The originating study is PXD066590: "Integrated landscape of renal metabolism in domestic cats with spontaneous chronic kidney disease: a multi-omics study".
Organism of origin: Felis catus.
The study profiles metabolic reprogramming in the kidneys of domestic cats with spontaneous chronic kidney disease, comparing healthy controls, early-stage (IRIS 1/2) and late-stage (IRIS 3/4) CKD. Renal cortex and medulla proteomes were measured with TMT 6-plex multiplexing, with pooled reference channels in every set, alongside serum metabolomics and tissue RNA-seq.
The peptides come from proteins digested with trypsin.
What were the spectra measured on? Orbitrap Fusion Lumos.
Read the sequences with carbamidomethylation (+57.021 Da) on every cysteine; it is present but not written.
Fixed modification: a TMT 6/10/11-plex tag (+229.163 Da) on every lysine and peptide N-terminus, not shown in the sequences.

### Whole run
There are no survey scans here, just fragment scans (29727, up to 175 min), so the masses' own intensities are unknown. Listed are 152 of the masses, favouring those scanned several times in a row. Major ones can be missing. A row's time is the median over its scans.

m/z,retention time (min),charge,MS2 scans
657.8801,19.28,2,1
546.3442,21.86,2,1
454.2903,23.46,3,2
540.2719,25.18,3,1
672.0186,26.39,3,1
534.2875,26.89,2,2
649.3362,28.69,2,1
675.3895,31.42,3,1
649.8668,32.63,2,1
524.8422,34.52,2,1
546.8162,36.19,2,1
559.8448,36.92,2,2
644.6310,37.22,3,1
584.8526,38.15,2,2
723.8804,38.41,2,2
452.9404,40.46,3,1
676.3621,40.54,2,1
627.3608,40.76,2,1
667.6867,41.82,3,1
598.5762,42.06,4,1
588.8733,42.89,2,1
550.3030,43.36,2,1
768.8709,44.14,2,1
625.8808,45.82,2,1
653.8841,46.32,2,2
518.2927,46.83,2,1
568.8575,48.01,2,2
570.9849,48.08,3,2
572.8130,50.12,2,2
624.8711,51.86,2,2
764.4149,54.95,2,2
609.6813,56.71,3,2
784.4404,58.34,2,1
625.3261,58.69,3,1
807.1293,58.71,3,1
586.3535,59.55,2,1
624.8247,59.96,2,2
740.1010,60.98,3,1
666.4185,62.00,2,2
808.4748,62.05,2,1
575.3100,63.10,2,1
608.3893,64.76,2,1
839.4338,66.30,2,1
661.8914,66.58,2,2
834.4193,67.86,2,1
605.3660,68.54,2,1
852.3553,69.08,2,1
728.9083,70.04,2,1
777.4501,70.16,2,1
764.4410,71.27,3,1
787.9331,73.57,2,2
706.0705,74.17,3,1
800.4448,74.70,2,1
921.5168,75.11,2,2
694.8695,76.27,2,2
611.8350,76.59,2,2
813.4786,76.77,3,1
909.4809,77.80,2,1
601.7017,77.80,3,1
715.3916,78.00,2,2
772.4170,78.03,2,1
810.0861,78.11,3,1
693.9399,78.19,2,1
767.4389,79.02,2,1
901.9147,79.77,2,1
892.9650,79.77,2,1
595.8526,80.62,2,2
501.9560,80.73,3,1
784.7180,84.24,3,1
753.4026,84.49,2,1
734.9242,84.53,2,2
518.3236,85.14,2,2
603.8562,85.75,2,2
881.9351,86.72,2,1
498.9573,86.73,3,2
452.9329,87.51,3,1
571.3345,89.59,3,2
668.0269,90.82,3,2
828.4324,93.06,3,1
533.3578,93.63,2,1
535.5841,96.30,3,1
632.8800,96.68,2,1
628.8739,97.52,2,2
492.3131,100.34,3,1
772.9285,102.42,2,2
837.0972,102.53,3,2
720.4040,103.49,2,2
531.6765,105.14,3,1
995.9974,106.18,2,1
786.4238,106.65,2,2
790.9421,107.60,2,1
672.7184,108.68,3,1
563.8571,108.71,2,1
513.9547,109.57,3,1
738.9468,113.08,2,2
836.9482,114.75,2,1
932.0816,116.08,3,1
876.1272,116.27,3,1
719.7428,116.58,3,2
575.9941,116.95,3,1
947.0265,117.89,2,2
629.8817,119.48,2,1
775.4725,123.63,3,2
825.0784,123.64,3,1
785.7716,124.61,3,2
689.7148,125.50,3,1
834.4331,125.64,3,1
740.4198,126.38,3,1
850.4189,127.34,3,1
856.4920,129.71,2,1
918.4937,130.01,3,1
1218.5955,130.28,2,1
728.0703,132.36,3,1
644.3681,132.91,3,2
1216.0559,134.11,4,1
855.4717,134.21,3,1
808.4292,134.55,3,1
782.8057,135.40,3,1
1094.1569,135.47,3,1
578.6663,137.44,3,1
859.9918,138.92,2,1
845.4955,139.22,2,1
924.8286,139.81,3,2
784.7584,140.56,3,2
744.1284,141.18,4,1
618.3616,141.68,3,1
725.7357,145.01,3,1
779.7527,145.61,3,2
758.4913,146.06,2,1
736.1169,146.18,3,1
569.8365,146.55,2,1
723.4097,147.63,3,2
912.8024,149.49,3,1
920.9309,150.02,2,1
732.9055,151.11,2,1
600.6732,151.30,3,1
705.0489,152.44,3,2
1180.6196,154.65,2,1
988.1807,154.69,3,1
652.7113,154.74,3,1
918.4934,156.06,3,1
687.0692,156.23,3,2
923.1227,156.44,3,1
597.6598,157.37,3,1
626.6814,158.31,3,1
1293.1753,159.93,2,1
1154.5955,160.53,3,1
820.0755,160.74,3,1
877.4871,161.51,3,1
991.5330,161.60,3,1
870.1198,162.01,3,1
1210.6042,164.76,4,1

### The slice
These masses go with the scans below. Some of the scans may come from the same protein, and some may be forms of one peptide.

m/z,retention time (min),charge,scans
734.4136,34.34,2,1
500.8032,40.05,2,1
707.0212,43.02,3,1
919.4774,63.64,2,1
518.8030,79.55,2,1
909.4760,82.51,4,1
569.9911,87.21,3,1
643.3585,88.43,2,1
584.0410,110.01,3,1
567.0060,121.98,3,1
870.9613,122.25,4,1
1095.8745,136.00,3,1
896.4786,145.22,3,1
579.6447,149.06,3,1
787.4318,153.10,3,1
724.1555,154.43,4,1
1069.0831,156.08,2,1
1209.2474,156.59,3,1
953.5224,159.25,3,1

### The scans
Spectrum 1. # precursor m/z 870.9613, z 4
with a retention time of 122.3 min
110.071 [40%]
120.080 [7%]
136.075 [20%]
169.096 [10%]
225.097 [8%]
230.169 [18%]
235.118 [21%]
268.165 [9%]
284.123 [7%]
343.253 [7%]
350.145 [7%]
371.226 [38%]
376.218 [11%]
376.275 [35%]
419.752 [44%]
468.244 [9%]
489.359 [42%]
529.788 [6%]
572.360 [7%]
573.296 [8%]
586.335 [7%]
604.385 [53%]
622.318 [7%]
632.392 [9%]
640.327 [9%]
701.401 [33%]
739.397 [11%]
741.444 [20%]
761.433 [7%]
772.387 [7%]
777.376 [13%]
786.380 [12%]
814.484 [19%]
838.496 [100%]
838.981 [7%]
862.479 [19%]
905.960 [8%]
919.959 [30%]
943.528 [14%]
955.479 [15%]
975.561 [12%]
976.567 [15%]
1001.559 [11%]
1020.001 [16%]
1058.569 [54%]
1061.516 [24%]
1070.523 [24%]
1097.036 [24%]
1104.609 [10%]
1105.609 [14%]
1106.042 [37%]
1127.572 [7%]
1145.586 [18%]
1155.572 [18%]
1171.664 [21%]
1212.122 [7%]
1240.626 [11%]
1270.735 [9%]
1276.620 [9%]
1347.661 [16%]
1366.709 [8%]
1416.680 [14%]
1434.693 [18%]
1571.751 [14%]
Peptide candidates:
  LGTAEIEDSMASHPAVAETAVIGYPHDIK	0.99
Annotated peaks:
110.071 [40%] [Imm-H]
120.080 [7%] [n/a]
136.075 [20%] [Imm-Y]
169.096 [10%] [internal PA]
225.097 [8%] [internal SH]
230.169 [18%] [tag ion]
235.118 [21%] [internal HP]
268.165 [9%] [internal PAV]
284.123 [7%] [n/a]
343.253 [7%] [b1]
350.145 [7%] [internal PHD]
371.226 [38%] [y4 2+]
376.218 [11%] [n/a]
376.275 [35%] [y1]
419.752 [44%] [y5 2+]
468.244 [9%] [internal PAVAE]
489.359 [42%] [y2]
529.788 [6%] [y7 2+]
572.360 [7%] [b4]
573.296 [8%] [n/a]
586.335 [7%] [y8 2+]
604.385 [53%] [y3]
622.318 [7%] [n/a]
632.392 [9%] [n/a]
640.327 [9%] [n/a]
701.401 [33%] [b5]
739.397 [11%] [n/a]
741.444 [20%] [y4]
761.433 [7%] [n/a]
772.387 [7%] [n/a]
777.376 [13%] [b13-H2O 2+]
786.380 [12%] [b13 2+]
814.484 [19%] [b6]
838.496 [100%] [y5]
838.981 [7%] [n/a]
862.479 [19%] [y14-H2O 2+]
905.960 [8%] [n/a]
919.959 [30%] [b16 2+]
943.528 [14%] [b7]
955.479 [15%] [b17 2+]
975.561 [12%] [n/a]
976.567 [15%] [n/a]
1001.559 [11%] [y6]
1020.001 [16%] [b18 2+]
1058.569 [54%] [n/a]
1061.516 [24%] [b19-H2O 2+]
1070.523 [24%] [b19 2+]
1097.036 [24%] [b20-H2O 2+]
1104.609 [10%] [n/a]
1105.609 [14%] [n/a]
1106.042 [37%] [b20 2+]
1127.572 [7%] [b9-H2O]
1145.586 [18%] [b9]
1155.572 [18%] [b21 2+]
1171.664 [21%] [y8]
1212.122 [7%] [b22 2+]
1240.626 [11%] [b23 2+]
1270.735 [9%] [y9]
1276.620 [9%] [b10]
1347.661 [16%] [b11]
1366.709 [8%] [n/a]
1416.680 [14%] [b12-H2O]
1434.693 [18%] [b12]
1571.751 [14%] [b13]

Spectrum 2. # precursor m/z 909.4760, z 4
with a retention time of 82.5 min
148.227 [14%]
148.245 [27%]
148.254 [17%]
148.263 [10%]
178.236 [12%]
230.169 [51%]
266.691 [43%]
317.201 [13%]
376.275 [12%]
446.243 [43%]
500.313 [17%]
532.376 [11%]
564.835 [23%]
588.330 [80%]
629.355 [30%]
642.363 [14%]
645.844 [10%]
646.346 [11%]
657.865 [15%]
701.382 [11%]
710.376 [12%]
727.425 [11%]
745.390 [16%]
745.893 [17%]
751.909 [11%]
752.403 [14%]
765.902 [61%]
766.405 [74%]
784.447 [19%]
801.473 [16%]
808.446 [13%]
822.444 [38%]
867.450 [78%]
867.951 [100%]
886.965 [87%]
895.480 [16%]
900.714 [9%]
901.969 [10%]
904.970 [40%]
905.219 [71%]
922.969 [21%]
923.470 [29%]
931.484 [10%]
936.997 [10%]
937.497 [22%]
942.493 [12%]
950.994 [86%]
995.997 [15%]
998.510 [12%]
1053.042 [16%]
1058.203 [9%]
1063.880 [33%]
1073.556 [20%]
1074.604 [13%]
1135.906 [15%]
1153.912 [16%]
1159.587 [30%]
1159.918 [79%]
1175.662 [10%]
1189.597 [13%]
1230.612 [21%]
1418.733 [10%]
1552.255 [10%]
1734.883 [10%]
Peptide candidates: unassigned

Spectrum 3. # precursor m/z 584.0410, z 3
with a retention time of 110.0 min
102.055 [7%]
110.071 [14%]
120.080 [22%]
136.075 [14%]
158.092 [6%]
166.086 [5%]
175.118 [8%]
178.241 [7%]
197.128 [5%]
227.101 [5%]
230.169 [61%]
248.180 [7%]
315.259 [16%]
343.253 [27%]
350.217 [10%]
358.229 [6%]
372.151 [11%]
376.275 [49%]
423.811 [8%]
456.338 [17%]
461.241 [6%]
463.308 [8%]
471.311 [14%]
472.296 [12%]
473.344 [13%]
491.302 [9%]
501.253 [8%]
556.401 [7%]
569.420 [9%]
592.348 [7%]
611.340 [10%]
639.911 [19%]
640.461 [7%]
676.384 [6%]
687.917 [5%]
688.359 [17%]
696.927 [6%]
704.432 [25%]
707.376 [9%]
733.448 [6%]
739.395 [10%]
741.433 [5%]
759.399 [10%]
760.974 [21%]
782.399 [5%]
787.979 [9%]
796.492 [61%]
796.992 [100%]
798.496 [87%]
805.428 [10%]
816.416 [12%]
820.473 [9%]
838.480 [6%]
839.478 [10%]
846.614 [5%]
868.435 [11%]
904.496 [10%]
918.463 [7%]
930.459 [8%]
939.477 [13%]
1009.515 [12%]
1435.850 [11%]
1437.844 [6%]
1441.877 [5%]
Peptide candidates:
  IEGFEVLKK	0.99
Annotated peaks:
102.055 [7%] [Imm-E]
110.071 [14%] [n/a]
120.080 [22%] [Imm-F]
136.075 [14%] [n/a]
158.092 [6%] [n/a]
166.086 [5%] [n/a]
175.118 [8%] [n/a]
178.241 [7%] [n/a]
197.128 [5%] [n/a]
227.101 [5%] [n/a]
230.169 [61%] [tag ion]
248.180 [7%] [n/a]
315.259 [16%] [a1]
343.253 [27%] [b1]
350.217 [10%] [n/a]
358.229 [6%] [n/a]
372.151 [11%] [n/a]
376.275 [49%] [y1]
423.811 [8%] [y3 2+]
456.338 [17%] [n/a]
461.241 [6%] [n/a]
463.308 [8%] [n/a]
471.311 [14%] [n/a]
472.296 [12%] [b2]
473.344 [13%] [y4 2+]
491.302 [9%] [n/a]
501.253 [8%] [n/a]
556.401 [7%] [n/a]
569.420 [9%] [n/a]
592.348 [7%] [n/a]
611.340 [10%] [n/a]
639.911 [19%] [y7 2+]
640.461 [7%] [n/a]
676.384 [6%] [b4]
687.917 [5%] [b8 2+]
688.359 [17%] [n/a]
696.927 [6%] [n/a]
704.432 [25%] [y8 2+]
707.376 [9%] [n/a]
733.448 [6%] [n/a]
739.395 [10%] [n/a]
741.433 [5%] [n/a]
759.399 [10%] [n/a]
760.974 [21%] [n/a]
782.399 [5%] [n/a]
787.979 [9%] [n/a]
796.492 [61%] [n/a]
796.992 [100%] [n/a]
798.496 [87%] [n/a]
805.428 [10%] [b5]
816.416 [12%] [n/a]
820.473 [9%] [n/a]
838.480 [6%] [n/a]
839.478 [10%] [n/a]
846.614 [5%] [y3]
868.435 [11%] [n/a]
904.496 [10%] [b6]
918.463 [7%] [n/a]
930.459 [8%] [n/a]
939.477 [13%] [n/a]
1009.515 [12%] [n/a]
1435.850 [11%] [n/a]
1437.844 [6%] [n/a]
1441.877 [5%] [n/a]

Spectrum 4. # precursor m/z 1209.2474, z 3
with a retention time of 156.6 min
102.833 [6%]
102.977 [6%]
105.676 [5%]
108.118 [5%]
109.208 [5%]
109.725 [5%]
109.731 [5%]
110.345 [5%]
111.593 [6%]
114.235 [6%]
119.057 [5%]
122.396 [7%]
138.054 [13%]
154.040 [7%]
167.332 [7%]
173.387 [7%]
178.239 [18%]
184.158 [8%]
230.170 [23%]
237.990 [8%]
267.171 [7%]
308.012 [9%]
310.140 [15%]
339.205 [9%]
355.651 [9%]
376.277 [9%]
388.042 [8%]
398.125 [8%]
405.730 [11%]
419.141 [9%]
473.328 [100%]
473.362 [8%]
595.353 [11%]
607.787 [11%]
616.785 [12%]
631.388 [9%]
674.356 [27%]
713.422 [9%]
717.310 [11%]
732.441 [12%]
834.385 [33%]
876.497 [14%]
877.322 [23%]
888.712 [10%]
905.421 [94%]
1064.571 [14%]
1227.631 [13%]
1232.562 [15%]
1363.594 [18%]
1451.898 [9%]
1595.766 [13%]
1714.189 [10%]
Peptide candidates:
  EDTVCAPETMSSEDMLFLLYTSGSTGTPK	0.90
Annotated peaks:
102.833 [6%] [n/a]
102.977 [6%] [n/a]
105.676 [5%] [n/a]
108.118 [5%] [n/a]
109.208 [5%] [n/a]
109.725 [5%] [n/a]
109.731 [5%] [n/a]
110.345 [5%] [n/a]
111.593 [6%] [n/a]
114.235 [6%] [n/a]
119.057 [5%] [n/a]
122.396 [7%] [n/a]
138.054 [13%] [n/a]
154.040 [7%] [n/a]
167.332 [7%] [n/a]
173.387 [7%] [n/a]
178.239 [18%] [n/a]
184.158 [8%] [n/a]
230.170 [23%] [tag ion]
237.990 [8%] [n/a]
267.171 [7%] [n/a]
308.012 [9%] [n/a]
310.140 [15%] [n/a]
339.205 [9%] [n/a]
355.651 [9%] [n/a]
376.277 [9%] [y1]
388.042 [8%] [n/a]
398.125 [8%] [n/a]
405.730 [11%] [n/a]
419.141 [9%] [internal SSED]
473.328 [100%] [y2]
473.362 [8%] [n/a]
595.353 [11%] [n/a]
607.787 [11%] [n/a]
616.785 [12%] [n/a]
631.388 [9%] [y4]
674.356 [27%] [b4]
713.422 [9%] [n/a]
717.310 [11%] [n/a]
732.441 [12%] [y5]
834.385 [33%] [b5]
876.497 [14%] [y7]
877.322 [23%] [n/a]
888.712 [10%] [n/a]
905.421 [94%] [b6]
1064.571 [14%] [y9]
1227.631 [13%] [y10]
1232.562 [15%] [b9]
1363.594 [18%] [b10]
1451.898 [9%] [n/a]
1595.766 [13%] [n/a]
1714.189 [10%] [n/a]

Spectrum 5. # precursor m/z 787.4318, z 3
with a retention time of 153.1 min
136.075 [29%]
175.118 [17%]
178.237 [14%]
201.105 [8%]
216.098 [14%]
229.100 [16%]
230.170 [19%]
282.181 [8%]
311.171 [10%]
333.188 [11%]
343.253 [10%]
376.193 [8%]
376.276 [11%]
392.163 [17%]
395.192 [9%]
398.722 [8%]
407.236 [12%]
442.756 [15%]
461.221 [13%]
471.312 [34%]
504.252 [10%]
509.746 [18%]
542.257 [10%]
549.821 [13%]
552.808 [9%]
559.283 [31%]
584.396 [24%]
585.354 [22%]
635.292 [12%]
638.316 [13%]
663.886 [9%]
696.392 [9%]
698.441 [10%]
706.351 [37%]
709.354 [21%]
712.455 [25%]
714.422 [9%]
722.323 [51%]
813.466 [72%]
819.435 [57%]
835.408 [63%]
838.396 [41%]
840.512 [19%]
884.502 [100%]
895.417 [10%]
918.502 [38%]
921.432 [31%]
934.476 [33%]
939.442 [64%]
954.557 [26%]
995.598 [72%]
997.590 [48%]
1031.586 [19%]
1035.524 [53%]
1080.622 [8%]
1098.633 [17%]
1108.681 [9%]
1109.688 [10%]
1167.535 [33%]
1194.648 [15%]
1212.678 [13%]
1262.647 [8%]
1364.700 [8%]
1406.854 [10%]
Peptide candidates:
  LQNLDALTNLTVLSMQSNR	0.99
Annotated peaks:
136.075 [29%] [n/a]
175.118 [17%] [y1]
178.237 [14%] [n/a]
201.105 [8%] [n/a]
216.098 [14%] [internal TN]
229.100 [16%] [n/a]
230.170 [19%] [tag ion]
282.181 [8%] [n/a]
311.171 [10%] [n/a]
333.188 [11%] [n/a]
343.253 [10%] [b1]
376.193 [8%] [y3]
376.276 [11%] [n/a]
392.163 [17%] [n/a]
395.192 [9%] [n/a]
398.722 [8%] [n/a]
407.236 [12%] [n/a]
442.756 [15%] [n/a]
461.221 [13%] [n/a]
471.312 [34%] [b2]
504.252 [10%] [y4]
509.746 [18%] [y9-NH3 2+]
542.257 [10%] [n/a]
549.821 [13%] [n/a]
552.808 [9%] [n/a]
559.283 [31%] [n/a]
584.396 [24%] [n/a]
585.354 [22%] [b3]
635.292 [12%] [y5]
638.316 [13%] [n/a]
663.886 [9%] [n/a]
696.392 [9%] [n/a]
698.441 [10%] [b4]
706.351 [37%] [n/a]
709.354 [21%] [n/a]
712.455 [25%] [n/a]
714.422 [9%] [n/a]
722.323 [51%] [y6]
813.466 [72%] [b5]
819.435 [57%] [n/a]
835.408 [63%] [y7]
838.396 [41%] [n/a]
840.512 [19%] [n/a]
884.502 [100%] [b6]
895.417 [10%] [n/a]
918.502 [38%] [n/a]
921.432 [31%] [n/a]
934.476 [33%] [y8]
939.442 [64%] [n/a]
954.557 [26%] [n/a]
995.598 [72%] [n/a]
997.590 [48%] [b7]
1031.586 [19%] [n/a]
1035.524 [53%] [y9]
1080.622 [8%] [b8-H2O]
1098.633 [17%] [b8]
1108.681 [9%] [n/a]
1109.688 [10%] [n/a]
1167.535 [33%] [n/a]
1194.648 [15%] [n/a]
1212.678 [13%] [b9]
1262.647 [8%] [y11]
1364.700 [8%] [n/a]
1406.854 [10%] [n/a]

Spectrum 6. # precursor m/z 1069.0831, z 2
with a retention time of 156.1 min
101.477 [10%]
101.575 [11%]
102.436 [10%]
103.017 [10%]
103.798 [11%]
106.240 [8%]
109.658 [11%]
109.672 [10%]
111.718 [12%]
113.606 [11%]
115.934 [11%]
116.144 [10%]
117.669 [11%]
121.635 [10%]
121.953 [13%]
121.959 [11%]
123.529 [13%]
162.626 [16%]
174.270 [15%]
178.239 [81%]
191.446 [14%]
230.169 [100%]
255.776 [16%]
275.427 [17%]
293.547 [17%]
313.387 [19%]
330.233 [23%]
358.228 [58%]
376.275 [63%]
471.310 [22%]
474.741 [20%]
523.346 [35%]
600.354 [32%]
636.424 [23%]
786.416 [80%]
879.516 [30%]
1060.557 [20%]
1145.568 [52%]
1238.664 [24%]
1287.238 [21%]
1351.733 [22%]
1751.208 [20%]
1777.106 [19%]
Peptide candidates:
  QLEADIMDINEIFK	0.99
Annotated peaks:
101.477 [10%] [n/a]
101.575 [11%] [n/a]
102.436 [10%] [n/a]
103.017 [10%] [n/a]
103.798 [11%] [n/a]
106.240 [8%] [n/a]
109.658 [11%] [n/a]
109.672 [10%] [n/a]
111.718 [12%] [n/a]
113.606 [11%] [n/a]
115.934 [11%] [n/a]
116.144 [10%] [n/a]
117.669 [11%] [n/a]
121.635 [10%] [n/a]
121.953 [13%] [n/a]
121.959 [11%] [n/a]
123.529 [13%] [n/a]
162.626 [16%] [n/a]
174.270 [15%] [n/a]
178.239 [81%] [n/a]
191.446 [14%] [n/a]
230.169 [100%] [tag ion]
255.776 [16%] [n/a]
275.427 [17%] [n/a]
293.547 [17%] [n/a]
313.387 [19%] [n/a]
330.233 [23%] [a1]
358.228 [58%] [b1]
376.275 [63%] [y1]
471.310 [22%] [b2]
474.741 [20%] [n/a]
523.346 [35%] [y2]
600.354 [32%] [b3]
636.424 [23%] [y3]
786.416 [80%] [b5]
879.516 [30%] [y5]
1060.557 [20%] [prec-NH3 2+]
1145.568 [52%] [b8]
1238.664 [24%] [y8]
1287.238 [21%] [n/a]
1351.733 [22%] [y9]
1751.208 [20%] [n/a]
1777.106 [19%] [n/a]

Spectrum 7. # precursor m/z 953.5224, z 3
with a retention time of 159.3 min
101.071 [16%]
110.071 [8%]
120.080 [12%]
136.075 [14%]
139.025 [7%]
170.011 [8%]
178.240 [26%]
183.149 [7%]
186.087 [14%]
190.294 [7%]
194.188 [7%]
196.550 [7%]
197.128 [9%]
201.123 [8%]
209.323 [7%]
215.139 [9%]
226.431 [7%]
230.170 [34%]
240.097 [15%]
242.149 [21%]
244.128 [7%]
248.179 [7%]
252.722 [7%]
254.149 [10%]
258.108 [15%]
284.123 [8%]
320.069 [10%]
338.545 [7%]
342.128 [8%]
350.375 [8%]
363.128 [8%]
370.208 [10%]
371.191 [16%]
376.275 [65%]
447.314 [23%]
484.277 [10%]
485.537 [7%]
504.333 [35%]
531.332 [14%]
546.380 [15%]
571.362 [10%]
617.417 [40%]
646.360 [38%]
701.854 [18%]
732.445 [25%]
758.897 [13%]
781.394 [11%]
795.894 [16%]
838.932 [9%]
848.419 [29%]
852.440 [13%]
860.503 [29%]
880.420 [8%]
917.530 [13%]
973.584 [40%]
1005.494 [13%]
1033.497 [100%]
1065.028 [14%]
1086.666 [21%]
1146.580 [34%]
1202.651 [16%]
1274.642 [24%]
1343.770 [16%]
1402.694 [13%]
Peptide candidates:
  STLDSDGQIQQLQEILQDLQK	0.99
Annotated peaks:
101.071 [16%] [Imm-Q]
110.071 [8%] [n/a]
120.080 [12%] [n/a]
136.075 [14%] [n/a]
139.025 [7%] [n/a]
170.011 [8%] [n/a]
178.240 [26%] [n/a]
183.149 [7%] [n/a]
186.087 [14%] [internal GQ]
190.294 [7%] [n/a]
194.188 [7%] [n/a]
196.550 [7%] [n/a]
197.128 [9%] [internal TL-H2O]
201.123 [8%] [n/a]
209.323 [7%] [n/a]
215.139 [9%] [internal TL]
226.431 [7%] [n/a]
230.170 [34%] [tag ion]
240.097 [15%] [internal QE-H2O]
242.149 [21%] [internal QI]
244.128 [7%] [n/a]
248.179 [7%] [n/a]
252.722 [7%] [n/a]
254.149 [10%] [n/a]
258.108 [15%] [internal QE]
284.123 [8%] [n/a]
320.069 [10%] [n/a]
338.545 [7%] [n/a]
342.128 [8%] [n/a]
350.375 [8%] [n/a]
363.128 [8%] [n/a]
370.208 [10%] [internal QIQ]
371.191 [16%] [internal LQE]
376.275 [65%] [y1]
447.314 [23%] [n/a]
484.277 [10%] [internal LQEI]
485.537 [7%] [n/a]
504.333 [35%] [y2]
531.332 [14%] [b3]
546.380 [15%] [n/a]
571.362 [10%] [n/a]
617.417 [40%] [y3]
646.360 [38%] [b4]
701.854 [18%] [n/a]
732.445 [25%] [y4]
758.897 [13%] [n/a]
781.394 [11%] [n/a]
795.894 [16%] [n/a]
838.932 [9%] [n/a]
848.419 [29%] [b6]
852.440 [13%] [n/a]
860.503 [29%] [y5]
880.420 [8%] [n/a]
917.530 [13%] [n/a]
973.584 [40%] [y6]
1005.494 [13%] [n/a]
1033.497 [100%] [b8]
1065.028 [14%] [n/a]
1086.666 [21%] [y7]
1146.580 [34%] [b9]
1202.651 [16%] [n/a]
1274.642 [24%] [b10]
1343.770 [16%] [y9]
1402.694 [13%] [b11]

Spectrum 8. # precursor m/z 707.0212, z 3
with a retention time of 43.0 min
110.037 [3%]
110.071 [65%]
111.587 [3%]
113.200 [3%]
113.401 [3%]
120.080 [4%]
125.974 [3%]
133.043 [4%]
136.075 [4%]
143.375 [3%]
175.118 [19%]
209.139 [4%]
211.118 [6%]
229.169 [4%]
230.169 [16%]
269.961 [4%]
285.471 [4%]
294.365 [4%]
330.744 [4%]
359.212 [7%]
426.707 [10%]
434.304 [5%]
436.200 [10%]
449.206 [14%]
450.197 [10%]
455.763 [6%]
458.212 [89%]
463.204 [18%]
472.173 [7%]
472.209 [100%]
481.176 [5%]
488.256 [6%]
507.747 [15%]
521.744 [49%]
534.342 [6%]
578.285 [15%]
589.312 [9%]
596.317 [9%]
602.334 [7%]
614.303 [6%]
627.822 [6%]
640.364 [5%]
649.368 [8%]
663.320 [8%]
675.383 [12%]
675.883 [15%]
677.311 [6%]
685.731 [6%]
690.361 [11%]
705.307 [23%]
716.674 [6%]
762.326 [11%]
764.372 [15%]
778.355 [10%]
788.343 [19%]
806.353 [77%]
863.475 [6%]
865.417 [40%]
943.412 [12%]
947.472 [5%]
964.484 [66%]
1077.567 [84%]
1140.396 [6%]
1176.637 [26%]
Peptide candidates:
  EEGCTHVIVTTACGSLR	0.99
Annotated peaks:
110.037 [3%] [n/a]
110.071 [65%] [Imm-H]
111.587 [3%] [n/a]
113.200 [3%] [n/a]
113.401 [3%] [n/a]
120.080 [4%] [n/a]
125.974 [3%] [n/a]
133.043 [4%] [Imm-C(cam)]
136.075 [4%] [n/a]
143.375 [3%] [n/a]
175.118 [19%] [y1]
209.139 [4%] [n/a]
211.118 [6%] [n/a]
229.169 [4%] [n/a]
230.169 [16%] [tag ion]
269.961 [4%] [n/a]
285.471 [4%] [n/a]
294.365 [4%] [n/a]
330.744 [4%] [n/a]
359.212 [7%] [b1]
426.707 [10%] [n/a]
434.304 [5%] [n/a]
436.200 [10%] [n/a]
449.206 [14%] [n/a]
450.197 [10%] [n/a]
455.763 [6%] [n/a]
458.212 [89%] [n/a]
463.204 [18%] [b6-H2O 2+]
472.173 [7%] [n/a]
472.209 [100%] [b6 2+]
481.176 [5%] [n/a]
488.256 [6%] [b2]
507.747 [15%] [n/a]
521.744 [49%] [b7 2+]
534.342 [6%] [n/a]
578.285 [15%] [b8 2+]
589.312 [9%] [n/a]
596.317 [9%] [n/a]
602.334 [7%] [n/a]
614.303 [6%] [n/a]
627.822 [6%] [b9 2+]
640.364 [5%] [n/a]
649.368 [8%] [n/a]
663.320 [8%] [y6]
675.383 [12%] [n/a]
675.883 [15%] [n/a]
677.311 [6%] [a4]
685.731 [6%] [n/a]
690.361 [11%] [n/a]
705.307 [23%] [b4]
716.674 [6%] [n/a]
762.326 [11%] [n/a]
764.372 [15%] [y7]
778.355 [10%] [a5]
788.343 [19%] [b5-H2O]
806.353 [77%] [b5]
863.475 [6%] [n/a]
865.417 [40%] [y8]
943.412 [12%] [b6]
947.472 [5%] [n/a]
964.484 [66%] [y9]
1077.567 [84%] [y10]
1140.396 [6%] [n/a]
1176.637 [26%] [y11]

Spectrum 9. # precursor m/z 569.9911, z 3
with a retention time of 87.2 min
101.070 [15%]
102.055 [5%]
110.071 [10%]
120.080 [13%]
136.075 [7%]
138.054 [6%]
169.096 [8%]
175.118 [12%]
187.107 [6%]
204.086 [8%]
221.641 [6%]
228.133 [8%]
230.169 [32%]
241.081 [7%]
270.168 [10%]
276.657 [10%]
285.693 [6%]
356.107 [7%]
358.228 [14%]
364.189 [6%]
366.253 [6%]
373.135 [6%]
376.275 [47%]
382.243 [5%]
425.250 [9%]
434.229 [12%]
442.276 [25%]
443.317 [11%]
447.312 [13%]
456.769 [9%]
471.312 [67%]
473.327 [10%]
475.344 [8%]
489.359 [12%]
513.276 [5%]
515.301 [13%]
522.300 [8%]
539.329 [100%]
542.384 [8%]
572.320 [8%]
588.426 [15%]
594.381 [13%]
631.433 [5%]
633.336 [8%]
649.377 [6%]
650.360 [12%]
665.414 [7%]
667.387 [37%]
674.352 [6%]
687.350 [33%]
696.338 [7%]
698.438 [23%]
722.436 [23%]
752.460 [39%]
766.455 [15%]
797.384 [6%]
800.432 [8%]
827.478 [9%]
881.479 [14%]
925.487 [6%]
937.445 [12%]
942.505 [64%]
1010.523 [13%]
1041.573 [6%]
Peptide candidates:
  AGIVQEDVQPPGLR	0.99
Annotated peaks:
101.070 [15%] [Imm-Q]
102.055 [5%] [Imm-E]
110.071 [10%] [n/a]
120.080 [13%] [n/a]
136.075 [7%] [n/a]
138.054 [6%] [n/a]
169.096 [8%] [n/a]
175.118 [12%] [y1]
187.107 [6%] [n/a]
204.086 [8%] [n/a]
221.641 [6%] [y4 2+]
228.133 [8%] [internal VQ]
230.169 [32%] [tag ion]
241.081 [7%] [n/a]
270.168 [10%] [y5 2+]
276.657 [10%] [n/a]
285.693 [6%] [n/a]
356.107 [7%] [n/a]
358.228 [14%] [b2]
364.189 [6%] [n/a]
366.253 [6%] [n/a]
373.135 [6%] [internal QED]
376.275 [47%] [n/a]
382.243 [5%] [n/a]
425.250 [9%] [y4-NH3]
434.229 [12%] [n/a]
442.276 [25%] [y4]
443.317 [11%] [a3]
447.312 [13%] [n/a]
456.769 [9%] [n/a]
471.312 [67%] [b3]
473.327 [10%] [n/a]
475.344 [8%] [n/a]
489.359 [12%] [n/a]
513.276 [5%] [n/a]
515.301 [13%] [n/a]
522.300 [8%] [y5-NH3]
539.329 [100%] [y5]
542.384 [8%] [n/a]
572.320 [8%] [n/a]
588.426 [15%] [n/a]
594.381 [13%] [n/a]
631.433 [5%] [n/a]
633.336 [8%] [n/a]
649.377 [6%] [n/a]
650.360 [12%] [y6-NH3]
665.414 [7%] [n/a]
667.387 [37%] [y6]
674.352 [6%] [n/a]
687.350 [33%] [n/a]
696.338 [7%] [n/a]
698.438 [23%] [b5]
722.436 [23%] [n/a]
752.460 [39%] [n/a]
766.455 [15%] [y7]
797.384 [6%] [n/a]
800.432 [8%] [n/a]
827.478 [9%] [b6]
881.479 [14%] [y8]
925.487 [6%] [b7-NH3]
937.445 [12%] [n/a]
942.505 [64%] [b7]
1010.523 [13%] [y9]
1041.573 [6%] [b8]

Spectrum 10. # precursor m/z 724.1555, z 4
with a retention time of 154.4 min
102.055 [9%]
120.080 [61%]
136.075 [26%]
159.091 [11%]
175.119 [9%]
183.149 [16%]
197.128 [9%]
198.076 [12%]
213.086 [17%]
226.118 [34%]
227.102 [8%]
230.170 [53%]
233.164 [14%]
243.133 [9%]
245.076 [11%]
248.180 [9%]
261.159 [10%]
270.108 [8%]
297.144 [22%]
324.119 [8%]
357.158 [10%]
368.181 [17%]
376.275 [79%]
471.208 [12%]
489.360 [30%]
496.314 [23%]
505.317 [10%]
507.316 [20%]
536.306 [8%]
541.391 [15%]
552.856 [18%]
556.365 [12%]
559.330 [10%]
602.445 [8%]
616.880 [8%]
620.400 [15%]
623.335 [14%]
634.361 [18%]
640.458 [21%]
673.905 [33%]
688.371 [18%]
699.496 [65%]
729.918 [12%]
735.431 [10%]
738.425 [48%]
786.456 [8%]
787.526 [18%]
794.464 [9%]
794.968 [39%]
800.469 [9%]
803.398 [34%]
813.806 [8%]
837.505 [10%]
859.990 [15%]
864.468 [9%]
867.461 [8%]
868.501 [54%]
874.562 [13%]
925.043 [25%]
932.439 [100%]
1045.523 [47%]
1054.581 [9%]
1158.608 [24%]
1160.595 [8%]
Peptide candidates:
  SELEDEILFLENQLKEEK	0.99
Annotated peaks:
102.055 [9%] [Imm-E]
120.080 [61%] [Imm-F]
136.075 [26%] [n/a]
159.091 [11%] [n/a]
175.119 [9%] [n/a]
183.149 [16%] [n/a]
197.128 [9%] [n/a]
198.076 [12%] [n/a]
213.086 [17%] [n/a]
226.118 [34%] [n/a]
227.102 [8%] [n/a]
230.170 [53%] [tag ion]
233.164 [14%] [internal LF-CO]
243.133 [9%] [internal EL]
245.076 [11%] [internal ED]
248.180 [9%] [n/a]
261.159 [10%] [internal LF]
270.108 [8%] [n/a]
297.144 [22%] [n/a]
324.119 [8%] [n/a]
357.158 [10%] [n/a]
368.181 [17%] [n/a]
376.275 [79%] [y1]
471.208 [12%] [n/a]
489.360 [30%] [n/a]
496.314 [23%] [y4 2+]
505.317 [10%] [y2]
507.316 [20%] [n/a]
536.306 [8%] [n/a]
541.391 [15%] [n/a]
552.856 [18%] [y5 2+]
556.365 [12%] [n/a]
559.330 [10%] [b3]
602.445 [8%] [n/a]
616.880 [8%] [y6 2+]
620.400 [15%] [n/a]
623.335 [14%] [n/a]
634.361 [18%] [y3]
640.458 [21%] [n/a]
673.905 [33%] [y7 2+]
688.371 [18%] [b4]
699.496 [65%] [n/a]
729.918 [12%] [y8-NH3 2+]
735.431 [10%] [n/a]
738.425 [48%] [y8 2+]
786.456 [8%] [y9-NH3 2+]
787.526 [18%] [n/a]
794.464 [9%] [n/a]
794.968 [39%] [y9 2+]
800.469 [9%] [n/a]
803.398 [34%] [b5]
813.806 [8%] [n/a]
837.505 [10%] [n/a]
859.990 [15%] [y10-NH3 2+]
864.468 [9%] [n/a]
867.461 [8%] [n/a]
868.501 [54%] [y10 2+]
874.562 [13%] [n/a]
925.043 [25%] [y11 2+]
932.439 [100%] [b6]
1045.523 [47%] [b7]
1054.581 [9%] [n/a]
1158.608 [24%] [b8]
1160.595 [8%] [n/a]

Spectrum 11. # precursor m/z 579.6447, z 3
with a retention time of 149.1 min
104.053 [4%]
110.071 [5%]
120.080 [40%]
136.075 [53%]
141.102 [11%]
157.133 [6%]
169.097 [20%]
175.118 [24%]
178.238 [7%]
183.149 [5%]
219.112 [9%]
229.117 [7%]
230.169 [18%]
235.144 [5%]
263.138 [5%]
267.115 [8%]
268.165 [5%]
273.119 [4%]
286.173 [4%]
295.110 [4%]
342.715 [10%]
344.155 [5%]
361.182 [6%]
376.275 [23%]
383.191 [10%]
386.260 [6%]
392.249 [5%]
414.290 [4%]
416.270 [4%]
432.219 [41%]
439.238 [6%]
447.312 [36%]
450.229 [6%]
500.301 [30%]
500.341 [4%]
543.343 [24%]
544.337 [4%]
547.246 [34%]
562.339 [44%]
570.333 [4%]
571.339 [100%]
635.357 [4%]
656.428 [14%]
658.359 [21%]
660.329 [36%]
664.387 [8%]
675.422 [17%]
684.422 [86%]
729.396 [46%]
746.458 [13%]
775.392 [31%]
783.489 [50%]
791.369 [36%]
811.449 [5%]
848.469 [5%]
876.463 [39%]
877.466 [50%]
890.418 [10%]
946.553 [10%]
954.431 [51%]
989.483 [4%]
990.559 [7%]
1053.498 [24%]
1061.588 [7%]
Peptide candidates:
  GVNAIVYMIDAADR	0.99
Annotated peaks:
104.053 [4%] [Imm-M]
110.071 [5%] [n/a]
120.080 [40%] [n/a]
136.075 [53%] [Imm-Y]
141.102 [11%] [n/a]
157.133 [6%] [n/a]
169.097 [20%] [n/a]
175.118 [24%] [y1]
178.238 [7%] [n/a]
183.149 [5%] [n/a]
219.112 [9%] [n/a]
229.117 [7%] [internal ID]
230.169 [18%] [tag ion]
235.144 [5%] [internal VY-CO]
263.138 [5%] [internal VY]
267.115 [8%] [internal YM-CO]
268.165 [5%] [n/a]
273.119 [4%] [y2-NH3]
286.173 [4%] [n/a]
295.110 [4%] [internal YM]
342.715 [10%] [n/a]
344.155 [5%] [y3-NH3]
361.182 [6%] [y3]
376.275 [23%] [n/a]
383.191 [10%] [n/a]
386.260 [6%] [b2]
392.249 [5%] [n/a]
414.290 [4%] [n/a]
416.270 [4%] [n/a]
432.219 [41%] [y4]
439.238 [6%] [n/a]
447.312 [36%] [n/a]
450.229 [6%] [n/a]
500.301 [30%] [b3]
500.341 [4%] [n/a]
543.343 [24%] [a4]
544.337 [4%] [n/a]
547.246 [34%] [y5]
562.339 [44%] [n/a]
570.333 [4%] [n/a]
571.339 [100%] [b4]
635.357 [4%] [n/a]
656.428 [14%] [a5]
658.359 [21%] [n/a]
660.329 [36%] [y6]
664.387 [8%] [n/a]
675.422 [17%] [n/a]
684.422 [86%] [b5]
729.396 [46%] [n/a]
746.458 [13%] [n/a]
775.392 [31%] [n/a]
783.489 [50%] [b6]
791.369 [36%] [y7]
811.449 [5%] [n/a]
848.469 [5%] [n/a]
876.463 [39%] [n/a]
877.466 [50%] [n/a]
890.418 [10%] [n/a]
946.553 [10%] [b7]
954.431 [51%] [y8]
989.483 [4%] [n/a]
990.559 [7%] [n/a]
1053.498 [24%] [y9]
1061.588 [7%] [n/a]

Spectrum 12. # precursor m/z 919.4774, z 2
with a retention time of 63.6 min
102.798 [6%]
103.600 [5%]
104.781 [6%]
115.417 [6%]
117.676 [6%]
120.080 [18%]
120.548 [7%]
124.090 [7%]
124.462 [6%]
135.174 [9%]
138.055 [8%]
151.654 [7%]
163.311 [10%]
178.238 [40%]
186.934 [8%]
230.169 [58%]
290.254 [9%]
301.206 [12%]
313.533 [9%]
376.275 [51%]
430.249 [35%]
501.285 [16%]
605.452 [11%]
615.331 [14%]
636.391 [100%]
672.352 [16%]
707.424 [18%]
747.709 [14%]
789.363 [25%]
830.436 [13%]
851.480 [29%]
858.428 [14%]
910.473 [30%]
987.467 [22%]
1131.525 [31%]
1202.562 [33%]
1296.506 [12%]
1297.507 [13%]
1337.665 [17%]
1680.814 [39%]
Peptide candidates:
  AEAGGGWEGSAPYK	0.99
Annotated peaks:
102.798 [6%] [n/a]
103.600 [5%] [n/a]
104.781 [6%] [n/a]
115.417 [6%] [n/a]
117.676 [6%] [n/a]
120.080 [18%] [n/a]
120.548 [7%] [n/a]
124.090 [7%] [n/a]
124.462 [6%] [n/a]
135.174 [9%] [n/a]
138.055 [8%] [n/a]
151.654 [7%] [n/a]
163.311 [10%] [n/a]
178.238 [40%] [n/a]
186.934 [8%] [n/a]
230.169 [58%] [tag ion]
290.254 [9%] [n/a]
301.206 [12%] [b1]
313.533 [9%] [n/a]
376.275 [51%] [y1]
430.249 [35%] [b2]
501.285 [16%] [b3]
605.452 [11%] [n/a]
615.331 [14%] [b5]
636.391 [100%] [y3]
672.352 [16%] [b6]
707.424 [18%] [y4]
747.709 [14%] [n/a]
789.363 [25%] [n/a]
830.436 [13%] [a7]
851.480 [29%] [y6]
858.428 [14%] [b7]
910.473 [30%] [prec-H2O 2+]
987.467 [22%] [b8]
1131.525 [31%] [b10]
1202.562 [33%] [b11]
1296.506 [12%] [n/a]
1297.507 [13%] [n/a]
1337.665 [17%] [y11]
1680.814 [39%] [n/a]

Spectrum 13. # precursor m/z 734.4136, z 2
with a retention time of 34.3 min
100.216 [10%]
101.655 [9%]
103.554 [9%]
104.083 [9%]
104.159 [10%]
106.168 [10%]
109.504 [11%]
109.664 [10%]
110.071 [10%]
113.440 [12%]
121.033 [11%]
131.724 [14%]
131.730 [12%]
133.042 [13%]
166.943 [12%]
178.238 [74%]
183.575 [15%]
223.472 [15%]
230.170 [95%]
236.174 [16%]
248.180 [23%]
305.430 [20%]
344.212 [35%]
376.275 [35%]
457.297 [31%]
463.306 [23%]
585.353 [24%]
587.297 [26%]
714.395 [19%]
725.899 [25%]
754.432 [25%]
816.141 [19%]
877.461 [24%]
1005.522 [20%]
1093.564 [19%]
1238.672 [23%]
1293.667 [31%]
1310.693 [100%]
Peptide candidates:
  QVQEYNTK	0.95
Annotated peaks:
100.216 [10%] [n/a]
101.655 [9%] [n/a]
103.554 [9%] [n/a]
104.083 [9%] [n/a]
104.159 [10%] [n/a]
106.168 [10%] [n/a]
109.504 [11%] [n/a]
109.664 [10%] [n/a]
110.071 [10%] [n/a]
113.440 [12%] [n/a]
121.033 [11%] [n/a]
131.724 [14%] [n/a]
131.730 [12%] [n/a]
133.042 [13%] [n/a]
166.943 [12%] [n/a]
178.238 [74%] [n/a]
183.575 [15%] [n/a]
223.472 [15%] [n/a]
230.170 [95%] [tag ion]
236.174 [16%] [n/a]
248.180 [23%] [n/a]
305.430 [20%] [n/a]
344.212 [35%] [n/a]
376.275 [35%] [y1]
457.297 [31%] [b2]
463.306 [23%] [n/a]
585.353 [24%] [b3]
587.297 [26%] [n/a]
714.395 [19%] [b4]
725.899 [25%] [prec-NH3 2+]
754.432 [25%] [y4]
816.141 [19%] [n/a]
877.461 [24%] [b5]
1005.522 [20%] [n/a]
1093.564 [19%] [y7-NH3]
1238.672 [23%] [n/a]
1293.667 [31%] [n/a]
1310.693 [100%] [n/a]

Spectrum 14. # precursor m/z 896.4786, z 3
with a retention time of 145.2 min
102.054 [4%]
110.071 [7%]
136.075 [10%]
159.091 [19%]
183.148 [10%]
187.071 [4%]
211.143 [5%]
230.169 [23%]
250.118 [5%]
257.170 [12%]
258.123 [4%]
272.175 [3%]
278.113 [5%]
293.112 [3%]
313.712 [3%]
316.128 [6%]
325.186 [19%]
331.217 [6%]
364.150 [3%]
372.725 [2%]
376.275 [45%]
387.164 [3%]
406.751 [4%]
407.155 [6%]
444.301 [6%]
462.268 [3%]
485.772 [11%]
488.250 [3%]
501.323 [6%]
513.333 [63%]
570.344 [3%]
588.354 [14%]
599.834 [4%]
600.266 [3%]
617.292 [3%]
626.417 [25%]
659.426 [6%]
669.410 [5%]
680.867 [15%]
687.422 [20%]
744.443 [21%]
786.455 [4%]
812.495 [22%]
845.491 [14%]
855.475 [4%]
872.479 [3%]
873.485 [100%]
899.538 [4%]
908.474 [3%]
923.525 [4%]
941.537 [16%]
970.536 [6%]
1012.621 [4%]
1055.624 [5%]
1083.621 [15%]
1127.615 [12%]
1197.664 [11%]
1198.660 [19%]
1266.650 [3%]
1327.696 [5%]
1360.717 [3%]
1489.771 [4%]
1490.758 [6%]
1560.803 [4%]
Peptide candidates:
  TLGSVGEPINYEAWEWLHK	0.99
Annotated peaks:
102.054 [4%] [Imm-E]
110.071 [7%] [Imm-H]
136.075 [10%] [Imm-Y]
159.091 [19%] [Imm-W]
183.148 [10%] [internal PI-CO]
187.071 [4%] [internal GE]
211.143 [5%] [internal PI]
230.169 [23%] [tag ion]
250.118 [5%] [internal NY-CO]
257.170 [12%] [y2 2+]
258.123 [4%] [internal AW]
272.175 [3%] [n/a]
278.113 [5%] [internal NY]
293.112 [3%] [internal YE]
313.712 [3%] [y3 2+]
316.128 [6%] [internal WE]
325.186 [19%] [internal PIN]
331.217 [6%] [b1]
364.150 [3%] [internal YEA]
372.725 [2%] [n/a]
376.275 [45%] [y1]
387.164 [3%] [internal EAW]
406.751 [4%] [y4 2+]
407.155 [6%] [internal NYE]
444.301 [6%] [b2]
462.268 [3%] [y5-H2O 2+]
485.772 [11%] [n/a]
488.250 [3%] [internal PINY]
501.323 [6%] [b3]
513.333 [63%] [y2]
570.344 [3%] [b4-H2O]
588.354 [14%] [b4]
599.834 [4%] [y7 2+]
600.266 [3%] [n/a]
617.292 [3%] [internal PINYE]
626.417 [25%] [y3]
659.426 [6%] [a5]
669.410 [5%] [b5-H2O]
680.867 [15%] [n/a]
687.422 [20%] [b5]
744.443 [21%] [b6]
786.455 [4%] [n/a]
812.495 [22%] [y4]
845.491 [14%] [a7]
855.475 [4%] [b7-H2O]
872.479 [3%] [n/a]
873.485 [100%] [b7]
899.538 [4%] [n/a]
908.474 [3%] [n/a]
923.525 [4%] [y5-H2O]
941.537 [16%] [y5]
970.536 [6%] [b8]
1012.621 [4%] [n/a]
1055.624 [5%] [a9]
1083.621 [15%] [b9]
1127.615 [12%] [y6]
1197.664 [11%] [b10]
1198.660 [19%] [y7]
1266.650 [3%] [n/a]
1327.696 [5%] [y8]
1360.717 [3%] [b11]
1489.771 [4%] [b12]
1490.758 [6%] [y9]
1560.803 [4%] [b13]

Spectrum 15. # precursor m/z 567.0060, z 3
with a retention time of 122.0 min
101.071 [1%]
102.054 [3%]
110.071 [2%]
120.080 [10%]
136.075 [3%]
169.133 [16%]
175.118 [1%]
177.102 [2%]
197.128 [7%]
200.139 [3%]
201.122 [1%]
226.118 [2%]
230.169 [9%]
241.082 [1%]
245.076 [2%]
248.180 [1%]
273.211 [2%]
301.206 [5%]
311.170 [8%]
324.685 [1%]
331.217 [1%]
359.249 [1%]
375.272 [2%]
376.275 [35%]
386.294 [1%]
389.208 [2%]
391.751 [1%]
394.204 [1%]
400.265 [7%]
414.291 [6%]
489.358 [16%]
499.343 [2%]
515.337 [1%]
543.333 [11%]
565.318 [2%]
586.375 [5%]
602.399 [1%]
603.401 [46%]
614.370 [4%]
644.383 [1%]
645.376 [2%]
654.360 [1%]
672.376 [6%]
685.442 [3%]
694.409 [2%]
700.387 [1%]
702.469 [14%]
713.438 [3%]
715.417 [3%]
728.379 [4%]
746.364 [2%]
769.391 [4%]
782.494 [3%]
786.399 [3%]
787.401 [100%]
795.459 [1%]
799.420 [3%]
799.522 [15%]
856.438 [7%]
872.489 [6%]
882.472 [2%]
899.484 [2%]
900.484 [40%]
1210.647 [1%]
Peptide candidates:
  ALEEDLPVNIK	0.99
Annotated peaks:
101.071 [1%] [n/a]
102.054 [3%] [Imm-E]
110.071 [2%] [n/a]
120.080 [10%] [n/a]
136.075 [3%] [n/a]
169.133 [16%] [internal PV-CO]
175.118 [1%] [n/a]
177.102 [2%] [n/a]
197.128 [7%] [internal PV]
200.139 [3%] [n/a]
201.122 [1%] [n/a]
226.118 [2%] [n/a]
230.169 [9%] [tag ion]
241.082 [1%] [n/a]
245.076 [2%] [internal ED]
248.180 [1%] [n/a]
273.211 [2%] [a1]
301.206 [5%] [b1]
311.170 [8%] [internal PVN]
324.685 [1%] [n/a]
331.217 [1%] [n/a]
359.249 [1%] [y1-NH3]
375.272 [2%] [n/a]
376.275 [35%] [y1]
386.294 [1%] [a2]
389.208 [2%] [n/a]
391.751 [1%] [y5-NH3 2+]
394.204 [1%] [n/a]
400.265 [7%] [y5 2+]
414.291 [6%] [b2]
489.358 [16%] [y2]
499.343 [2%] [n/a]
515.337 [1%] [a3]
543.333 [11%] [b3]
565.318 [2%] [n/a]
586.375 [5%] [y3-NH3]
602.399 [1%] [n/a]
603.401 [46%] [y3]
614.370 [4%] [n/a]
644.383 [1%] [a4]
645.376 [2%] [n/a]
654.360 [1%] [b4-H2O]
672.376 [6%] [b4]
685.442 [3%] [y4-NH3]
694.409 [2%] [n/a]
700.387 [1%] [n/a]
702.469 [14%] [y4]
713.438 [3%] [n/a]
715.417 [3%] [n/a]
728.379 [4%] [n/a]
746.364 [2%] [n/a]
769.391 [4%] [b5-H2O]
782.494 [3%] [y5-NH3]
786.399 [3%] [n/a]
787.401 [100%] [b5]
795.459 [1%] [n/a]
799.420 [3%] [n/a]
799.522 [15%] [y5]
856.438 [7%] [n/a]
872.489 [6%] [a6]
882.472 [2%] [b6-H2O]
899.484 [2%] [n/a]
900.484 [40%] [b6]
1210.647 [1%] [b9]

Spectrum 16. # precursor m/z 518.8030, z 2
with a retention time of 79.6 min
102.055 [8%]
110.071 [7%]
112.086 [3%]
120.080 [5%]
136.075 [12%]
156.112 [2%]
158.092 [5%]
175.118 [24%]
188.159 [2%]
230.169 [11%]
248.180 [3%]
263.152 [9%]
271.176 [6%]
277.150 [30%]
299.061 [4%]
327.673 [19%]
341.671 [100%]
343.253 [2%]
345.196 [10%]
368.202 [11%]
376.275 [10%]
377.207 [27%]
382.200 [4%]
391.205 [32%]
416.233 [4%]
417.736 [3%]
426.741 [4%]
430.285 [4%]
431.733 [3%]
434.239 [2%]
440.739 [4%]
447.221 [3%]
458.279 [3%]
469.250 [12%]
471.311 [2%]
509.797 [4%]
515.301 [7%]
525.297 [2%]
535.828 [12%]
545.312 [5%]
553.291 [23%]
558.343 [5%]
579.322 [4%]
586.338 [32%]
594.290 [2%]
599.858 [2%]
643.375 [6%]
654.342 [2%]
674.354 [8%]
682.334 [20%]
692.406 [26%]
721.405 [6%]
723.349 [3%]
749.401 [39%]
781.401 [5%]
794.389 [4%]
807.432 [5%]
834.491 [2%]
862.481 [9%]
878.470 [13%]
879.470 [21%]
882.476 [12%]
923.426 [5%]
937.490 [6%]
Peptide candidates:
  DLGAYLR	0.99
Annotated peaks:
102.055 [8%] [n/a]
110.071 [7%] [n/a]
112.086 [3%] [Imm-R-NH3]
120.080 [5%] [n/a]
136.075 [12%] [Imm-Y]
156.112 [2%] [n/a]
158.092 [5%] [y1-NH3]
175.118 [24%] [y1]
188.159 [2%] [n/a]
230.169 [11%] [tag ion]
248.180 [3%] [n/a]
263.152 [9%] [n/a]
271.176 [6%] [y2-NH3]
277.150 [30%] [n/a]
299.061 [4%] [n/a]
327.673 [19%] [n/a]
341.671 [100%] [n/a]
343.253 [2%] [n/a]
345.196 [10%] [b1]
368.202 [11%] [n/a]
376.275 [10%] [n/a]
377.207 [27%] [n/a]
382.200 [4%] [n/a]
391.205 [32%] [n/a]
416.233 [4%] [n/a]
417.736 [3%] [n/a]
426.741 [4%] [n/a]
430.285 [4%] [a2]
431.733 [3%] [n/a]
434.239 [2%] [y3-NH3]
440.739 [4%] [n/a]
447.221 [3%] [n/a]
458.279 [3%] [b2]
469.250 [12%] [n/a]
471.311 [2%] [n/a]
509.797 [4%] [prec-H2O 2+]
515.301 [7%] [b3]
525.297 [2%] [n/a]
535.828 [12%] [n/a]
545.312 [5%] [n/a]
553.291 [23%] [n/a]
558.343 [5%] [a4]
579.322 [4%] [y5]
586.338 [32%] [b4]
594.290 [2%] [n/a]
599.858 [2%] [n/a]
643.375 [6%] [n/a]
654.342 [2%] [n/a]
674.354 [8%] [n/a]
682.334 [20%] [n/a]
692.406 [26%] [y6]
721.405 [6%] [a5]
723.349 [3%] [n/a]
749.401 [39%] [b5]
781.401 [5%] [n/a]
794.389 [4%] [n/a]
807.432 [5%] [n/a]
834.491 [2%] [a6]
862.481 [9%] [b6]
878.470 [13%] [n/a]
879.470 [21%] [n/a]
882.476 [12%] [n/a]
923.426 [5%] [n/a]
937.490 [6%] [n/a]

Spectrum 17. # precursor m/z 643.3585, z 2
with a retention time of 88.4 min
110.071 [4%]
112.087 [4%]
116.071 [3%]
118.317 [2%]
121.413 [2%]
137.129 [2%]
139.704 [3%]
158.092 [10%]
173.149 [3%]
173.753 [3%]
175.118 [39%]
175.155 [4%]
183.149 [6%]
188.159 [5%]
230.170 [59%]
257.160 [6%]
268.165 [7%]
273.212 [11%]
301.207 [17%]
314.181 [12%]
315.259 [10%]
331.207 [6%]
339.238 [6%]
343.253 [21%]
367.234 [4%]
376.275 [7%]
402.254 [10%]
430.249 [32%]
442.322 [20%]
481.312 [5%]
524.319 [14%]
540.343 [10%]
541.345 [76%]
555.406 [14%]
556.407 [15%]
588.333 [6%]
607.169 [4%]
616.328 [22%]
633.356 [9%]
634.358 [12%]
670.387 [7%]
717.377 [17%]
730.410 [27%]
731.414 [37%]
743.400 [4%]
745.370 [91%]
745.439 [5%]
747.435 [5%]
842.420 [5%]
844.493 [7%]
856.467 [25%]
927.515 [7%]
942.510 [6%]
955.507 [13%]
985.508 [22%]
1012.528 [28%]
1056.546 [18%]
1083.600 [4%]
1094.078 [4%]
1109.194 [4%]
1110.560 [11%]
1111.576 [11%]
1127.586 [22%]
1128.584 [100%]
Peptide candidates:
  AEWEPLGVR	0.99
Annotated peaks:
110.071 [4%] [n/a]
112.087 [4%] [Imm-R-NH3]
116.071 [3%] [n/a]
118.317 [2%] [n/a]
121.413 [2%] [n/a]
137.129 [2%] [n/a]
139.704 [3%] [n/a]
158.092 [10%] [y1-NH3]
173.149 [3%] [n/a]
173.753 [3%] [n/a]
175.118 [39%] [y1]
175.155 [4%] [n/a]
183.149 [6%] [n/a]
188.159 [5%] [n/a]
230.170 [59%] [tag ion]
257.160 [6%] [y2-NH3]
268.165 [7%] [internal PLG]
273.212 [11%] [a1]
301.207 [17%] [b1]
314.181 [12%] [y3-NH3]
315.259 [10%] [n/a]
331.207 [6%] [y3]
339.238 [6%] [n/a]
343.253 [21%] [n/a]
367.234 [4%] [internal PLGV]
376.275 [7%] [n/a]
402.254 [10%] [a2]
430.249 [32%] [b2]
442.322 [20%] [n/a]
481.312 [5%] [n/a]
524.319 [14%] [y5-NH3]
540.343 [10%] [n/a]
541.345 [76%] [y5]
555.406 [14%] [n/a]
556.407 [15%] [n/a]
588.333 [6%] [a3]
607.169 [4%] [n/a]
616.328 [22%] [b3]
633.356 [9%] [n/a]
634.358 [12%] [prec-H2O 2+]
670.387 [7%] [y6]
717.377 [17%] [a4]
730.410 [27%] [n/a]
731.414 [37%] [n/a]
743.400 [4%] [n/a]
745.370 [91%] [b4]
745.439 [5%] [n/a]
747.435 [5%] [n/a]
842.420 [5%] [b5]
844.493 [7%] [n/a]
856.467 [25%] [y7]
927.515 [7%] [a6]
942.510 [6%] [n/a]
955.507 [13%] [b6]
985.508 [22%] [y8]
1012.528 [28%] [b7]
1056.546 [18%] [n/a]
1083.600 [4%] [n/a]
1094.078 [4%] [n/a]
1109.194 [4%] [n/a]
1110.560 [11%] [n/a]
1111.576 [11%] [n/a]
1127.586 [22%] [n/a]
1128.584 [100%] [n/a]

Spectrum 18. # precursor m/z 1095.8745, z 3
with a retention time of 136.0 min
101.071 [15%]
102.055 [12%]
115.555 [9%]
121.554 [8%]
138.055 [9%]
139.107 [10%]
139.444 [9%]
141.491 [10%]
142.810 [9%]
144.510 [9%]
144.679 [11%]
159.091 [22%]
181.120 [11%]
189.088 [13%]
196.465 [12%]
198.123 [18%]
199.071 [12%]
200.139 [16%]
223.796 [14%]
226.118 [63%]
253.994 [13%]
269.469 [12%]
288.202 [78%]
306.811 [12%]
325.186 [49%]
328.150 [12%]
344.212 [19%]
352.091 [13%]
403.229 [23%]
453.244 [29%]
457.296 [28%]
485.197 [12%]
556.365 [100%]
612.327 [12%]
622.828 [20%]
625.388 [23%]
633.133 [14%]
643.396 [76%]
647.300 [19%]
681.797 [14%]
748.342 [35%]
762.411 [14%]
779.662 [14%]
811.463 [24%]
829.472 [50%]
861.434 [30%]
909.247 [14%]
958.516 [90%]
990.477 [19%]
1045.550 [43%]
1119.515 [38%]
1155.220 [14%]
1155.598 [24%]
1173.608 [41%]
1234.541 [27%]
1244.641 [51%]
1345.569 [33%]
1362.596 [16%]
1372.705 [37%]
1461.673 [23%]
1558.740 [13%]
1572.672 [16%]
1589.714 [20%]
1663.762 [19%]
Peptide candidates:
  NLVSWESQAQPQVQVQDEEITEDDLR	0.99
Annotated peaks:
101.071 [15%] [Imm-Q]
102.055 [12%] [Imm-E]
115.555 [9%] [n/a]
121.554 [8%] [n/a]
138.055 [9%] [n/a]
139.107 [10%] [n/a]
139.444 [9%] [n/a]
141.491 [10%] [n/a]
142.810 [9%] [n/a]
144.510 [9%] [n/a]
144.679 [11%] [n/a]
159.091 [22%] [Imm-W]
181.120 [11%] [n/a]
189.088 [13%] [n/a]
196.465 [12%] [n/a]
198.123 [18%] [internal QP-CO]
199.071 [12%] [n/a]
200.139 [16%] [n/a]
223.796 [14%] [n/a]
226.118 [63%] [internal QP]
253.994 [13%] [n/a]
269.469 [12%] [n/a]
288.202 [78%] [y2]
306.811 [12%] [n/a]
325.186 [49%] [internal PQV]
328.150 [12%] [n/a]
344.212 [19%] [b1]
352.091 [13%] [n/a]
403.229 [23%] [y3]
453.244 [29%] [internal QPQV]
457.296 [28%] [b2]
485.197 [12%] [n/a]
556.365 [100%] [b3]
612.327 [12%] [n/a]
622.828 [20%] [n/a]
625.388 [23%] [b4-H2O]
633.133 [14%] [n/a]
643.396 [76%] [b4]
647.300 [19%] [y5]
681.797 [14%] [y11 2+]
748.342 [35%] [y6]
762.411 [14%] [n/a]
779.662 [14%] [n/a]
811.463 [24%] [b5-H2O]
829.472 [50%] [b5]
861.434 [30%] [y7]
909.247 [14%] [n/a]
958.516 [90%] [b6]
990.477 [19%] [y8]
1045.550 [43%] [b7]
1119.515 [38%] [y9]
1155.220 [14%] [n/a]
1155.598 [24%] [b8-H2O]
1173.608 [41%] [b8]
1234.541 [27%] [y10]
1244.641 [51%] [b9]
1345.569 [33%] [y11-NH3]
1362.596 [16%] [y11]
1372.705 [37%] [b10]
1461.673 [23%] [y12]
1558.740 [13%] [n/a]
1572.672 [16%] [n/a]
1589.714 [20%] [y13]
1663.762 [19%] [n/a]

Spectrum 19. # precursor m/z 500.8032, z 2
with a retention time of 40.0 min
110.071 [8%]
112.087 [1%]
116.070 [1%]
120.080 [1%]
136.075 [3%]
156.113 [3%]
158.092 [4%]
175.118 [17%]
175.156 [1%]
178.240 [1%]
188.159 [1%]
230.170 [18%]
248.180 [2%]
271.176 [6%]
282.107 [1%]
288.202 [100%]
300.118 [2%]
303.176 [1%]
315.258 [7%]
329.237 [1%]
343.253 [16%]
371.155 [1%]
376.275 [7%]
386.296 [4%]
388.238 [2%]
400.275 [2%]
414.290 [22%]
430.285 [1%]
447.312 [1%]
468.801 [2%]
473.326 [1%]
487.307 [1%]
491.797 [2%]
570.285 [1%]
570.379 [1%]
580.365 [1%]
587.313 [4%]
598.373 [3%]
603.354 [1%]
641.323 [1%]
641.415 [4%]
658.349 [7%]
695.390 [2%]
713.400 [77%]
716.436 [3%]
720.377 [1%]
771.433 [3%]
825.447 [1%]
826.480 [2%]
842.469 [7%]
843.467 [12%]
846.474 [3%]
Peptide candidates:
  LAPSDLR	0.95
Annotated peaks:
110.071 [8%] [n/a]
112.087 [1%] [Imm-R-NH3]
116.070 [1%] [n/a]
120.080 [1%] [n/a]
136.075 [3%] [n/a]
156.113 [3%] [n/a]
158.092 [4%] [y1-NH3]
175.118 [17%] [y1]
175.156 [1%] [n/a]
178.240 [1%] [n/a]
188.159 [1%] [n/a]
230.170 [18%] [tag ion]
248.180 [2%] [n/a]
271.176 [6%] [y2-NH3]
282.107 [1%] [internal PSD-H2O]
288.202 [100%] [y2]
300.118 [2%] [internal PSD]
303.176 [1%] [n/a]
315.258 [7%] [a1]
329.237 [1%] [n/a]
343.253 [16%] [b1]
371.155 [1%] [internal APSD]
376.275 [7%] [n/a]
386.296 [4%] [a2]
388.238 [2%] [n/a]
400.275 [2%] [n/a]
414.290 [22%] [b2]
430.285 [1%] [n/a]
447.312 [1%] [n/a]
468.801 [2%] [n/a]
473.326 [1%] [n/a]
487.307 [1%] [n/a]
491.797 [2%] [prec-H2O 2+]
570.285 [1%] [y5-NH3]
570.379 [1%] [a4]
580.365 [1%] [b4-H2O]
587.313 [4%] [y5]
598.373 [3%] [b4]
603.354 [1%] [n/a]
641.323 [1%] [y6-NH3]
641.415 [4%] [n/a]
658.349 [7%] [y6]
695.390 [2%] [b5-H2O]
713.400 [77%] [b5]
716.436 [3%] [n/a]
720.377 [1%] [n/a]
771.433 [3%] [n/a]
825.447 [1%] [n/a]
826.480 [2%] [b6]
842.469 [7%] [n/a]
843.467 [12%] [n/a]
846.474 [3%] [n/a]

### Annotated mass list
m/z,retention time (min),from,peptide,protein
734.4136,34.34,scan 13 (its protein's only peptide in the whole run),QVQEYNTK,JHY (rests on one peptide)
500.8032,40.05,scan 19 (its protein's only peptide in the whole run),LAPSDLR,NUDT14 (rests on one peptide)
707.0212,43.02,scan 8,EEGCTHVIVTTACGSLR,MTAP
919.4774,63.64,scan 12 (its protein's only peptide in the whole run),AEAGGGWEGSAPYK,WBP2NL (rests on one peptide)
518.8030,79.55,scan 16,DLGAYLR,UQCC2
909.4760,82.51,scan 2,unlabelled,-
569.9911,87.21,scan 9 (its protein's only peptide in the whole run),AGIVQEDVQPPGLR,ATP5MC3 (rests on one peptide)
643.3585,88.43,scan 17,AEWEPLGVR,PM20D2
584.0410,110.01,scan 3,IEGFEVLKK,PPP1R7
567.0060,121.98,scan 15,ALEEDLPVNIK,CNDP1
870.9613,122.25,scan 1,LGTAEIEDSMASHPAVAETAVIGYPHDIK,ACSS1
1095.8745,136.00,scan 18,NLVSWESQAQPQVQVQDEEITEDDLR,STX7
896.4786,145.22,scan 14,TLGSVGEPINYEAWEWLHK,ACSS1
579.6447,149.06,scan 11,GVNAIVYMIDAADR,ARL8B
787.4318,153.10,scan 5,LQNLDALTNLTVLSMQSNR,PPP1R7
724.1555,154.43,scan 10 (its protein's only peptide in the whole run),SELEDEILFLENQLKEEK,MIA2 (rests on one peptide)
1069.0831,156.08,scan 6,QLEADIMDINEIFK,STX7
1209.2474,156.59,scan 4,EDTVCAPETMSSEDMLFLLYTSGSTGTPK,ACSS1
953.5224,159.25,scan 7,STLDSDGQIQQLQEILQDLQK,RAI14

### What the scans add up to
- Scans 1, 4 and 14: 3 peptides of Acetyl-coenzyme A synthetase (ACSS1, A0ABI7VY41). These scans cover residues 337-365, 475-493 and 623-651 of its 752 residues.
- Scans 3 and 5: 2 peptides of Protein phosphatase 1 regulatory subunit 7 (PPP1R7, A0ABI7XGP7). These scans cover residues 85-93 and 217-235 of its 354 residues.
- Scans 6 and 18: 2 peptides of Syntaxin-7 (STX7, A0ABI7XLM4). These scans cover residues 141-166 and 177-190 of its 261 residues.